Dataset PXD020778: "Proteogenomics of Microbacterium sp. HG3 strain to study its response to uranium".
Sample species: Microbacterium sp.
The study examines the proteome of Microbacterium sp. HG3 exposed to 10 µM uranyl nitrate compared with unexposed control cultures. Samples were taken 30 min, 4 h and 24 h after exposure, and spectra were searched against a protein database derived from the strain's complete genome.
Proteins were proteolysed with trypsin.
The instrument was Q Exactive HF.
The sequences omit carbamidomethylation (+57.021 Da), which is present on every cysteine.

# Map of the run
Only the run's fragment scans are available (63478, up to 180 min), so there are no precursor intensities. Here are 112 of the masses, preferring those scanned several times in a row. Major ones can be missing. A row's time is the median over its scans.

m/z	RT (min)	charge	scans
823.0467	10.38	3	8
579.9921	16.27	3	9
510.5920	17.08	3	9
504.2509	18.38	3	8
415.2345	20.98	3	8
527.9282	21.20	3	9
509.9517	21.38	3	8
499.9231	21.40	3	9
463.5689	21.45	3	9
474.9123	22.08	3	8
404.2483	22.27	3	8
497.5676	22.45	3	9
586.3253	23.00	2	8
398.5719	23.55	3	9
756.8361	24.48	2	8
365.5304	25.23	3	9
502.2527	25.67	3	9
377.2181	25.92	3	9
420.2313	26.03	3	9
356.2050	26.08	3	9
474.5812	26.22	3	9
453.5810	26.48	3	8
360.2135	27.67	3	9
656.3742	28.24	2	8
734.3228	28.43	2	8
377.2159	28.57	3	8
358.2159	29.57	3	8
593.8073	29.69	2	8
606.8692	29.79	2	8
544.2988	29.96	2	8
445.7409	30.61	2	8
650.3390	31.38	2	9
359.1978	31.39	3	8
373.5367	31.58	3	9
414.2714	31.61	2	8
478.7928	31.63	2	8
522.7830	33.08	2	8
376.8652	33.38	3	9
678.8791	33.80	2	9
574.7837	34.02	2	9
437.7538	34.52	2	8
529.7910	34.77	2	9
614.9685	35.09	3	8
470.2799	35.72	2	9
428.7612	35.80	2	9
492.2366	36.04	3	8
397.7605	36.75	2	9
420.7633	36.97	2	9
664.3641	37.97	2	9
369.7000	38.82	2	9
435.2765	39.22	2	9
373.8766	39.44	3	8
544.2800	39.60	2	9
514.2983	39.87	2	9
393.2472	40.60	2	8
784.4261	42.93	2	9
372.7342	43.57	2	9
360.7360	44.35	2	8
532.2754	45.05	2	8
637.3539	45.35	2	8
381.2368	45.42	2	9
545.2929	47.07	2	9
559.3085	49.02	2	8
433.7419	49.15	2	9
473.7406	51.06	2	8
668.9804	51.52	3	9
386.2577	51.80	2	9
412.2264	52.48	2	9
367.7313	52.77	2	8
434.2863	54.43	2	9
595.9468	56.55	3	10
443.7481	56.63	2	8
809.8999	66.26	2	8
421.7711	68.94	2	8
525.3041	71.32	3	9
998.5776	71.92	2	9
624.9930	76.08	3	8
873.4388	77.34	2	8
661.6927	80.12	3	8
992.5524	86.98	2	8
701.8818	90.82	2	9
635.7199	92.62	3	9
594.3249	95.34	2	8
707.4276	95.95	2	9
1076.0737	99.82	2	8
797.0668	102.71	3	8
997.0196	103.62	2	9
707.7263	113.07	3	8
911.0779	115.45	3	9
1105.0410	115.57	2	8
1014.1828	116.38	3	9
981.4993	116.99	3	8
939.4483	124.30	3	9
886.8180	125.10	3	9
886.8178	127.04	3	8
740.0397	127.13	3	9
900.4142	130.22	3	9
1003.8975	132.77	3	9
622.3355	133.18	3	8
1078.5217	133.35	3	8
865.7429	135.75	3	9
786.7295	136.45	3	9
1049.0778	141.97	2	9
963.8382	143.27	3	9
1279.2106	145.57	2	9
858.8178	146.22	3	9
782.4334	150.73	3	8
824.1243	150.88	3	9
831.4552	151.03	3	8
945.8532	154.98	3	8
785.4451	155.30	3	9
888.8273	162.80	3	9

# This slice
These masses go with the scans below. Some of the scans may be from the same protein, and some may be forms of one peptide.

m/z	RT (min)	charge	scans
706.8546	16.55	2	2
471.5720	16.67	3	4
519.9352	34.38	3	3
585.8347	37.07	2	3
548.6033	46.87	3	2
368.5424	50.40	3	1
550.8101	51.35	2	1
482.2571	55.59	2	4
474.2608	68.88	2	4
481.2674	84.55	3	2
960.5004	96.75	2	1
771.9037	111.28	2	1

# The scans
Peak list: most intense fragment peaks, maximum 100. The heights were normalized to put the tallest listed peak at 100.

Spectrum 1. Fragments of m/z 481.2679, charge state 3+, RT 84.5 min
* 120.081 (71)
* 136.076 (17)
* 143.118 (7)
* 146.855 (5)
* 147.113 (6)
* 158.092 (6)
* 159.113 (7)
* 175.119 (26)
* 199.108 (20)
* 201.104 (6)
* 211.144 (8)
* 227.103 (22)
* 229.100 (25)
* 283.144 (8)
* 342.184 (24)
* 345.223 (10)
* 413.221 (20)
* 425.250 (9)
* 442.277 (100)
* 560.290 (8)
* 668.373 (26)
Peak identities: {"175.119": "y1 +R", "345.223": "y3 +GI", "442.277": "y4 +P", "668.373": "y6 +PE", "211.144": "b2 +IP", "342.184": "b3 +M", "158.092": "y1-NH3", "425.250": "y4-NH3", "199.108": "int(TP)", "201.104": "int(PM-CO)", "227.103": "int(PE)", "229.100": "int(PM)", "413.221": "int(PMIA)", "560.290": "int(PMIAF)", "120.081": "imm F"}
Proposed peptide: IPMIAFTPEPGIR
Conf.: 0.75
Also possible: IPMLAFTPEPGIR, 0.25

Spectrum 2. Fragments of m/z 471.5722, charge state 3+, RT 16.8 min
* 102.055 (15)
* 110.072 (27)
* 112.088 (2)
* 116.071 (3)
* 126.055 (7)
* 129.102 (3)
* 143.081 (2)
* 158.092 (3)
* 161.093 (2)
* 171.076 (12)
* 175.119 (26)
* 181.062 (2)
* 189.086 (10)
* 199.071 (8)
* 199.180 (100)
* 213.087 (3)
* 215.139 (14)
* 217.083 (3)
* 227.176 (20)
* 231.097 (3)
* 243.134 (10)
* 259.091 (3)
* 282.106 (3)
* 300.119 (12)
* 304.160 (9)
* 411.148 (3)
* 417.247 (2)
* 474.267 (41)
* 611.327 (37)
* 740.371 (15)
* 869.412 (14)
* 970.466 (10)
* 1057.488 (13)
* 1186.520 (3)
Peak identities: {"175.119": "y1 +R", "304.160": "y2 +E", "417.247": "y3 +L", "474.267": "y4 +G", "611.327": "y5 +H", "740.371": "y6 +E", "869.412": "y7 +E", "970.466": "y8 +T", "1057.488": "y9 +S", "1186.520": "y10 +E", "227.176": "b2 +II", "158.092": "y1-NH3", "199.180": "a2", "161.093": "int(ST-CO)", "171.076": "int(ST-H2O)", "189.086": "int(ST)", "199.071": "int(ES-H2O)", "213.087": "int(TE-H2O)", "215.139": "int(IE-CO)", "217.083": "int(ES)", "231.097": "int(TE)", "243.134": "int(IE)", "259.091": "int(EE)", "102.055": "imm E", "110.072": "imm H", "112.088": "imm R-NH3"}
Proposed peptide: IIESTEEHGLER
Conf.: 0.99

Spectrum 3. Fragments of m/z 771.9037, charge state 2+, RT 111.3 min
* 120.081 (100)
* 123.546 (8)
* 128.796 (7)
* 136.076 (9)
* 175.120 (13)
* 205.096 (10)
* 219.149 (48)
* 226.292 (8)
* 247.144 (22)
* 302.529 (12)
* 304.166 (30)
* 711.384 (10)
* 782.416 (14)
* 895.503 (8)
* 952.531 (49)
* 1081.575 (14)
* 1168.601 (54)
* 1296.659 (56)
Peak identities: {"175.120": "y1 +R", "711.384": "y5", "782.416": "y6 +A", "895.503": "y7 +L", "952.531": "y8 +G", "1081.575": "y9 +E", "1168.601": "y10 +S", "1296.659": "y12 +GA", "247.144": "b2 +VF", "304.166": "b3 +G", "219.149": "a2", "205.096": "int(FG)", "120.081": "imm F"}
Proposed peptide: VFGASEGLAEFFLR
Conf.: 0.99

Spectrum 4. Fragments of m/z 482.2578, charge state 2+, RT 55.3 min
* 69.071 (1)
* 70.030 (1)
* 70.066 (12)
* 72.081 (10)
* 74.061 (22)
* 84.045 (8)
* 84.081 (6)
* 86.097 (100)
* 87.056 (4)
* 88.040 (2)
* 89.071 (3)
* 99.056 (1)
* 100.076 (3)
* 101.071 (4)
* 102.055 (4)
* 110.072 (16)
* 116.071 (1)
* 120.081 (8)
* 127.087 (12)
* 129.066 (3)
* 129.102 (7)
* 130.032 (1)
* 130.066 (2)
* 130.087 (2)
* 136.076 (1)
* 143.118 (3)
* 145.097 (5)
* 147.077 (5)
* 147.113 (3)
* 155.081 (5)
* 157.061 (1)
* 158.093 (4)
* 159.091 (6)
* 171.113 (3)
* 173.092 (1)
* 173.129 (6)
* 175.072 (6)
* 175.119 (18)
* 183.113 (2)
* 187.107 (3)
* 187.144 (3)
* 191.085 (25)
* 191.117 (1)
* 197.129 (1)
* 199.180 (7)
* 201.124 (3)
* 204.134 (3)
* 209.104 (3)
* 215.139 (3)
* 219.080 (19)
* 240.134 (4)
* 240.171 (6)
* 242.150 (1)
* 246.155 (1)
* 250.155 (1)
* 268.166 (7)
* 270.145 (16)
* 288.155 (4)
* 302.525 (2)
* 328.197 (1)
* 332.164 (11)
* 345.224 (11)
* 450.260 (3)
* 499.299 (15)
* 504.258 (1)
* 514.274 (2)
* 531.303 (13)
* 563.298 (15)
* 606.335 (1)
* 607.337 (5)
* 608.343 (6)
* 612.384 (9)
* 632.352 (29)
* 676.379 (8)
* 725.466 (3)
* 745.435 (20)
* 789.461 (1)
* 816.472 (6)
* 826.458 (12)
Peak identities: {"175.119": "y1 +R", "345.224": "y3 +GI", "531.303": "y4 +W", "632.352": "y5 +T", "745.435": "y6 +L", "816.472": "y7 +A", "219.080": "b2 +M[Oxidation]A", "332.164": "b3 +L", "158.093": "y1-NH3", "328.197": "y3-NH3", "514.274": "y4-NH3", "155.081": "b2-CH4SO", "268.166": "b3-CH4SO", "191.085": "a2", "450.260": "precursor-CH4SO++", "143.118": "int(GI-CO)", "171.113": "int(GI)", "187.144": "int(LT-CO)", "197.129": "int(LT-H2O)", "215.139": "int(LT)", "74.061": "imm T", "86.097": "imm L/I", "159.091": "imm W"}
Proposed peptide: M[Oxidation]ALTWGIR
Conf.: 0.99

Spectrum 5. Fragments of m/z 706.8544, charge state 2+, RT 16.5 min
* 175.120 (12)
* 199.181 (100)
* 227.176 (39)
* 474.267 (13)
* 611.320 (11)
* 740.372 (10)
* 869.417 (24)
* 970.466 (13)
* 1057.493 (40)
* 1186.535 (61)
Same neutral mass as scan 2, in a different charge state and at about the same time. Recurring here: that scan's y1, y4, y5, y6, y7, y8, y9 and y10.
Peak identities: {"175.120": "y1 +R", "474.267": "y4 +GLE", "611.320": "y5 +H", "740.372": "y6 +E", "869.417": "y7 +E", "970.466": "y8 +T", "1057.493": "y9 +S", "1186.535": "y10 +E", "227.176": "b2 +II", "199.181": "a2"}
Proposed peptide: IIESTEEHGLER
Conf.: 0.99

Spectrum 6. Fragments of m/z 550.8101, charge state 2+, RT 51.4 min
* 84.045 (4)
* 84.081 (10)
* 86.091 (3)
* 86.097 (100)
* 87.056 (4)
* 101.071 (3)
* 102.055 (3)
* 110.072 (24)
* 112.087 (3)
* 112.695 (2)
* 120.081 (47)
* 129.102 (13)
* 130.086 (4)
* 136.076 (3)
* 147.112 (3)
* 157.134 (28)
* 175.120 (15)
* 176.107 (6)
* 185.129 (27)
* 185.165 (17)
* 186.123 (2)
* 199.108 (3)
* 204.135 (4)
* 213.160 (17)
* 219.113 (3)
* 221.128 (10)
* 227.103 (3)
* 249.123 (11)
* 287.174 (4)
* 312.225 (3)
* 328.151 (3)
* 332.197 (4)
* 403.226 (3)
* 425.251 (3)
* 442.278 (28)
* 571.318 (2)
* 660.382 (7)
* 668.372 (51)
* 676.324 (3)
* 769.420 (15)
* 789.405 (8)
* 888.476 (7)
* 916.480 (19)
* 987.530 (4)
Peak identities: {"175.120": "y1 +R", "442.278": "y4 +PGI", "571.318": "y5 +E", "668.372": "y6 +P", "769.420": "y7 +T", "987.530": "y9 +AF", "185.129": "b2 +IA", "332.197": "b3 +F", "425.251": "y4-NH3", "157.134": "a2", "199.108": "int(TP)", "219.113": "int(AF)", "221.128": "int(FT-CO)", "227.103": "int(PE)", "249.123": "int(FT)", "328.151": "int(TPE)", "84.045": "imm E-H2O", "86.097": "imm L/I", "102.055": "imm E", "112.087": "imm R-NH3", "120.081": "imm F"}
Proposed peptide: IAFTPEPGIR
Conf.: 0.65
Also possible: LAFTPEPGIR, 0.30

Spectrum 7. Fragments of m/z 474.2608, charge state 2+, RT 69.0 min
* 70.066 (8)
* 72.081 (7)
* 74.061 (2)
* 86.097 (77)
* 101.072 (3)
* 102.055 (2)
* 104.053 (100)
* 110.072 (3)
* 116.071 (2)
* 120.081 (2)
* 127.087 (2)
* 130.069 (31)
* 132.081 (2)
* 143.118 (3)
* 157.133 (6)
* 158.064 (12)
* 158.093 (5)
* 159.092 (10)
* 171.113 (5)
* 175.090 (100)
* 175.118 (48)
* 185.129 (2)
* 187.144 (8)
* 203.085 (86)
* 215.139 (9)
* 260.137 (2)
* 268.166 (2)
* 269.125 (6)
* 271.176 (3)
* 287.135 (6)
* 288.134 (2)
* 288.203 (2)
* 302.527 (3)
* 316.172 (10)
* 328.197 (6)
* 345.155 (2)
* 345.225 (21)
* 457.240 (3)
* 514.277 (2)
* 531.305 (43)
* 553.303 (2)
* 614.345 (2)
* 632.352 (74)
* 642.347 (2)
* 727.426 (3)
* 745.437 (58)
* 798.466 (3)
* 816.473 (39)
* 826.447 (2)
Relative to scan 4, this peptide measures about 15.99 Da lighter. Recurring here: scan 4's y1, y3, y4, y5, y6 and y7. Shifted by that mass: scan 4's b2 to 203.085, b3 to 316.172.
Peak identities: {"175.118": "y1 +R", "288.203": "y2 +I", "345.225": "y3 +G", "531.305": "y4 +W", "632.352": "y5 +T", "745.437": "y6 +L", "816.473": "y7 +A", "203.085": "b2 +MA", "316.172": "b3 +L", "158.093": "y1-NH3", "271.176": "y2-NH3", "328.197": "y3-NH3", "514.277": "y4-NH3", "614.345": "y5-H2O", "727.426": "y6-H2O", "798.466": "y7-H2O", "175.090": "a2", "143.118": "int(GI-CO)", "157.133": "int(AL-CO)", "171.113": "int(GI)", "185.129": "int(AL)", "187.144": "int(LT-CO)", "215.139": "int(LT)", "260.137": "int(TW-CO)", "288.134": "int(TW)", "345.155": "int(TWG)", "74.061": "imm T", "86.097": "imm L/I", "104.053": "imm M", "159.092": "imm W"}
Proposed peptide: MALTWGIR
Conf.: 0.99

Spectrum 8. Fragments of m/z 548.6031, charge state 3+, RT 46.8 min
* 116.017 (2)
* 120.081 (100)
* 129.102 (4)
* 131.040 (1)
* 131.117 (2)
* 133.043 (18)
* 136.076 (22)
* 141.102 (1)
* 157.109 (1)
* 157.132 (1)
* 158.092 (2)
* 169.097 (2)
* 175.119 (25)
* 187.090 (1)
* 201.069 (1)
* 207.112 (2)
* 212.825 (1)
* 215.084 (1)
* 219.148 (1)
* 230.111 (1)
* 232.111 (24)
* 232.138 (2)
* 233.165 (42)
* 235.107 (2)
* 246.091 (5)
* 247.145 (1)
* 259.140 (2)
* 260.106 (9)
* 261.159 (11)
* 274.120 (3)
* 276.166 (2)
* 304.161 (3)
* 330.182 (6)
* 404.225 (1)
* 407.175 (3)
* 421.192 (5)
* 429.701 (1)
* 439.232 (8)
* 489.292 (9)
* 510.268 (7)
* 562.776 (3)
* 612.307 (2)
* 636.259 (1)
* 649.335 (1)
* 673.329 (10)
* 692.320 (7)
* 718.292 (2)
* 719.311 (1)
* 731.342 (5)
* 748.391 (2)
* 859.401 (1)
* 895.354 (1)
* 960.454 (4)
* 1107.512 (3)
Peak identities: {"175.119": "y1 +R", "489.292": "y4 +SAR", "562.776": "y10++", "612.307": "y11++ +V", "692.320": "y12++ +C", "261.159": "b2 +FL", "421.192": "b3 +C", "157.109": "y1-H2O", "158.092": "y1-NH3", "731.342": "y7-NH3", "859.401": "y8-NH3", "960.454": "y9-NH3", "1107.512": "y10-NH3", "233.165": "a2", "219.148": "int(VF-CO)", "230.111": "int(TQ)", "232.111": "int(CV-CO)", "247.145": "int(VF)", "260.106": "int(CV)", "274.120": "int(LC)", "407.175": "int(CVF)", "120.081": "imm F", "133.043": "imm C(cam)"}
Proposed peptide: FLCVFTQSGDSARR
Conf.: 0.90

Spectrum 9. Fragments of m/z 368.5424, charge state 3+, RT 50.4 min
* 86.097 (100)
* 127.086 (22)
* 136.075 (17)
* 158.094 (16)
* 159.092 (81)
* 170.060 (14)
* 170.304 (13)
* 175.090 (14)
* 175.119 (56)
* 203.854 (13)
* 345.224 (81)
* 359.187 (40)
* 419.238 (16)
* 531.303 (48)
Against scan 7, the neutral mass is about 156.10 Da heavier. Recurring here: that scan's y1, y3 and y4. Shifted by that mass: scan 7's b2 to 359.187 (b3 here).
Peak identities: {"175.119": "y1 +R", "345.224": "y3 +GI", "531.303": "y4 +W", "359.187": "b3 +RMA", "158.094": "y1-NH3", "86.097": "imm L/I", "159.092": "imm W"}
Proposed peptide: RMALTWGIR
Conf.: 0.99

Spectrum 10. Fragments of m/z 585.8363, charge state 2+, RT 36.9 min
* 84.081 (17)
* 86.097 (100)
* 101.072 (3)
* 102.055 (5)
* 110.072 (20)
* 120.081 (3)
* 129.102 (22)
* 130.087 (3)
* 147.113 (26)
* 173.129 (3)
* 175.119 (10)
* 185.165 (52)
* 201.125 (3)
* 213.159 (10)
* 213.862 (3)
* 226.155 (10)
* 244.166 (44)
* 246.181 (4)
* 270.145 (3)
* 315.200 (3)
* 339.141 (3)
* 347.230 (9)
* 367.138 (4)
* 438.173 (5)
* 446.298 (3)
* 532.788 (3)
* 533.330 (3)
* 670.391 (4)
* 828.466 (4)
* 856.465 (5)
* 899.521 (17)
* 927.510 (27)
Peak identities: {"147.113": "y1 +K", "244.166": "y2 +P", "315.200": "y3 +A", "670.391": "b6", "856.465": "b7 +W", "927.510": "b8 +A", "129.102": "y1-H2O", "130.087": "y1-NH3", "226.155": "y2-H2O", "84.081": "imm K-NH3", "86.097": "imm L/I", "102.055": "imm E"}
Proposed peptide: LRTELGWAPK
Conf.: 0.90

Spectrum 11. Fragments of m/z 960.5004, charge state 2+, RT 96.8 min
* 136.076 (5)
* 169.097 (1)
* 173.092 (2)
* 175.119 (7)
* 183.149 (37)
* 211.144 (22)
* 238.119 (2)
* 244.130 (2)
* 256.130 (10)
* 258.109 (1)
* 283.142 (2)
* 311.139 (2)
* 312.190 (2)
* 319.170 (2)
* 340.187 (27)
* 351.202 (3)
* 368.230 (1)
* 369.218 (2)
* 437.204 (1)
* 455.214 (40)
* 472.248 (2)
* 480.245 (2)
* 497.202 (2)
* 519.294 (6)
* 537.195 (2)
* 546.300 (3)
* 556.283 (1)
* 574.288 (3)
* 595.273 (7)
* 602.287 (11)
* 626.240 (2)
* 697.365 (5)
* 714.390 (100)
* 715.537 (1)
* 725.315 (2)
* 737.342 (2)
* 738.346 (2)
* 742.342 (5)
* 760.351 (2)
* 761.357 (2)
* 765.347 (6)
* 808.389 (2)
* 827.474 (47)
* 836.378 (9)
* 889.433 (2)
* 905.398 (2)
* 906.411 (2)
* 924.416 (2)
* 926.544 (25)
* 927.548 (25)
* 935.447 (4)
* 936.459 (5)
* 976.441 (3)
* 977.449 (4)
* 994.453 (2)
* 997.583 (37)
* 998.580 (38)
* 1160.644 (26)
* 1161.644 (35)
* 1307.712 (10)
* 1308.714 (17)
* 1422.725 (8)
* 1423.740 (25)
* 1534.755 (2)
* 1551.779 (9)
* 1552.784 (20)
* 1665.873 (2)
Peak identities: {"175.119": "y1 +R", "319.170": "y3 +GS", "546.300": "y6 +GGI", "714.390": "y8 +PA", "827.474": "y9 +I", "926.544": "y10 +V", "997.583": "y11 +A", "1160.644": "y12 +Y", "1307.712": "y13 +F", "1551.779": "y15 +ED", "256.130": "b3 +SAP", "369.218": "b4 +I", "760.351": "b7 +EDF", "994.453": "b9 +YA", "472.248": "y5-NH3", "697.365": "y8-NH3", "1534.755": "y15-NH3", "238.119": "b3-H2O", "351.202": "b4-H2O", "480.245": "b5-H2O", "595.273": "b6-H2O", "742.342": "b7-H2O", "905.398": "b8-H2O", "976.441": "b9-H2O", "169.097": "int(AP)", "183.149": "int(PI-CO)", "211.144": "int(PI)", "283.142": "int(PAGG)", "311.139": "int(FY)", "340.187": "int(PIE)", "455.214": "int(PIED)", "497.202": "int(DFYA)", "602.287": "int(PIEDF)", "765.347": "int(PIEDFY)", "136.076": "imm Y", "927.548": "y10 isotope", "998.580": "y11 isotope", "1161.644": "y12 isotope"}
Proposed peptide: SAPIEDFYAVIPAGGIGSR
Conf.: 0.99

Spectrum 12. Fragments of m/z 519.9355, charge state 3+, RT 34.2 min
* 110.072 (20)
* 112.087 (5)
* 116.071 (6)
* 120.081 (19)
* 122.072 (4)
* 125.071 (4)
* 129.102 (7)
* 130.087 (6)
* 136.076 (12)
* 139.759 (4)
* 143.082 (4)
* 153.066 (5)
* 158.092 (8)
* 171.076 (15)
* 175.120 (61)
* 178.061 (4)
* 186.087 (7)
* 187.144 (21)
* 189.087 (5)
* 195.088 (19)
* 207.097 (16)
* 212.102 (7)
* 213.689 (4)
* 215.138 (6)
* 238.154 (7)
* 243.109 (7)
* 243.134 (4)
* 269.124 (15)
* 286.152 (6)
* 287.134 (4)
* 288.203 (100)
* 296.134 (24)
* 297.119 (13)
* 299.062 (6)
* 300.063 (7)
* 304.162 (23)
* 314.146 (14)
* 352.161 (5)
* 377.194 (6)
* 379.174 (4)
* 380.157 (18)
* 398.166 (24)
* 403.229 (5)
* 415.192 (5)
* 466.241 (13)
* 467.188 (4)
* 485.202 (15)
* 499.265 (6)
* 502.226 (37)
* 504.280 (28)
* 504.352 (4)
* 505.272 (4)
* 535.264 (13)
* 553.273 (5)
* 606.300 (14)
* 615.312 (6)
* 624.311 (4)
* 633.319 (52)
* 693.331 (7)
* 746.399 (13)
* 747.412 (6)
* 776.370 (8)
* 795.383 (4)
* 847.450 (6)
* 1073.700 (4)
Peak identities: {"175.120": "y1 +R", "288.203": "y2 +L", "403.229": "y3 +D", "504.280": "y4 +T", "633.319": "y5 +E", "746.399": "y6 +L", "847.450": "y7 +T", "195.088": "b2 +GH", "296.134": "b3 +T", "466.241": "b5 +VA", "553.273": "b6 +S", "624.311": "b7 +A", "158.092": "y1-NH3", "615.312": "y5-H2O", "377.194": "b4-H2O", "535.264": "b6-H2O", "606.300": "b7-H2O", "693.331": "b8-H2O", "171.076": "int(ST-H2O)", "187.144": "int(TL-CO)", "189.087": "int(ST)", "215.138": "int(TL)", "243.134": "int(LE)", "110.072": "imm H", "112.087": "imm R-NH3"}
Proposed peptide: GHTVASASTLETDLR
Conf.: 0.99

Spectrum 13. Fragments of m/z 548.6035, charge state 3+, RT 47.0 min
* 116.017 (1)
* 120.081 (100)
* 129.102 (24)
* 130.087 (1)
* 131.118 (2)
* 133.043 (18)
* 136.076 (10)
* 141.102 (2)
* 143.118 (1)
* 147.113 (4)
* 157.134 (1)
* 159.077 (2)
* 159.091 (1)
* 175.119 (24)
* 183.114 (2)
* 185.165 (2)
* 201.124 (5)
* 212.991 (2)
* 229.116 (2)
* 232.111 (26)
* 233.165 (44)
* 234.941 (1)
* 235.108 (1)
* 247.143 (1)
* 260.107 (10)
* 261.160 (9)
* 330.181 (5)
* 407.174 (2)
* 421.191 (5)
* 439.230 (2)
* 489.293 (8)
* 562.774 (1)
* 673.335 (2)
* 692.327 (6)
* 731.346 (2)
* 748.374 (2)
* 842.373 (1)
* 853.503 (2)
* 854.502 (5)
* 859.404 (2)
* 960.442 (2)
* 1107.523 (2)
The same precursor as scan 8 and at about the same time. Shared peaks include that scan's b2, b3, y1, y4, y10++ and y12++.
Peak identities: {"175.119": "y1 +R", "489.293": "y4 +SAR", "748.374": "y7 +SGD", "562.774": "y10++ +FTQ", "692.327": "y12++ +CV", "261.160": "b2 +FL", "421.191": "b3 +C", "731.346": "y7-NH3", "859.404": "y8-NH3", "960.442": "y9-NH3", "1107.523": "y10-NH3", "233.165": "a2", "159.077": "int(SA)", "232.111": "int(CV-CO)", "247.143": "int(VF)", "260.107": "int(CV)", "407.174": "int(CVF)", "120.081": "imm F", "133.043": "imm C(cam)"}
Proposed peptide: FLCVFTQSGDSARR
Conf.: 0.90

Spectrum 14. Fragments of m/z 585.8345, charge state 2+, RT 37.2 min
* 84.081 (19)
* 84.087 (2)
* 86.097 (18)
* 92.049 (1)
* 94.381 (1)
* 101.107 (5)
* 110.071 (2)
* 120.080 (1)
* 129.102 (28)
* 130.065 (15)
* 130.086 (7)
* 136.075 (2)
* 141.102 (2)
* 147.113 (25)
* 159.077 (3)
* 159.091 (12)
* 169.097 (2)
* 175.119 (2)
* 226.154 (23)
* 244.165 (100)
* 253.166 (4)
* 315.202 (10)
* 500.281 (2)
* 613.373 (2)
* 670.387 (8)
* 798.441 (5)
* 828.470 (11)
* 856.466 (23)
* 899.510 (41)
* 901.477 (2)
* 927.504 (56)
The same precursor as scan 10 and at about the same time. Recurring here: scan 10's b6, b7, b8, y1, y2 and y3.
Peak identities: {"147.113": "y1 +K", "244.165": "y2 +P", "315.202": "y3 +A", "901.477": "y8", "500.281": "b4", "670.387": "b6 +LG", "856.466": "b7 +W", "927.504": "b8 +A", "129.102": "y1-H2O", "130.086": "y1-NH3", "226.154": "y2-H2O", "253.166": "b2-NH3", "828.470": "a7", "899.510": "a8", "141.102": "int(AP-CO)", "169.097": "int(AP)", "84.081": "imm K-NH3", "86.097": "imm L/I", "101.107": "imm K", "159.091": "imm W"}
Proposed peptide: LRTELGWAPK
Conf.: 0.99

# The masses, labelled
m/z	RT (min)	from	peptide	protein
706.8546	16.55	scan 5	IIESTEEHGLER	pyk
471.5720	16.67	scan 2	IIESTEEHGLER	pyk
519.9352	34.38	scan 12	GHTVASASTLETDLR	rplR
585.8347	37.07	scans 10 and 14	LRTELGWAPK	-
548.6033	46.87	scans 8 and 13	FLCVFTQSGDSARR	pyk
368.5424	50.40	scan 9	RMALTWGIR	pyk
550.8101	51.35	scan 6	IAFTPEPGIR (I or L uncertain)	pyk
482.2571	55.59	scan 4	M[Oxidation]ALTWGIR	pyk
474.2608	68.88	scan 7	MALTWGIR	pyk
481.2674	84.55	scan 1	IPMIAFTPEPGIR (I or L uncertain)	pyk
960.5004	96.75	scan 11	SAPIEDFYAVIPAGGIGSR	-
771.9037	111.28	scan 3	VFGASEGLAEFFLR	-

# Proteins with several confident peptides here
- Scans 1, 2, 4, 5, 6, 7, 8, 9 and 13: 6 peptides of Pyruvate kinase (pyk, A0AAD4A091, Microbacterium maritypicum). These scans cover residues 328-339, 369-382, 390-402 and 404-412 of its 482 residues.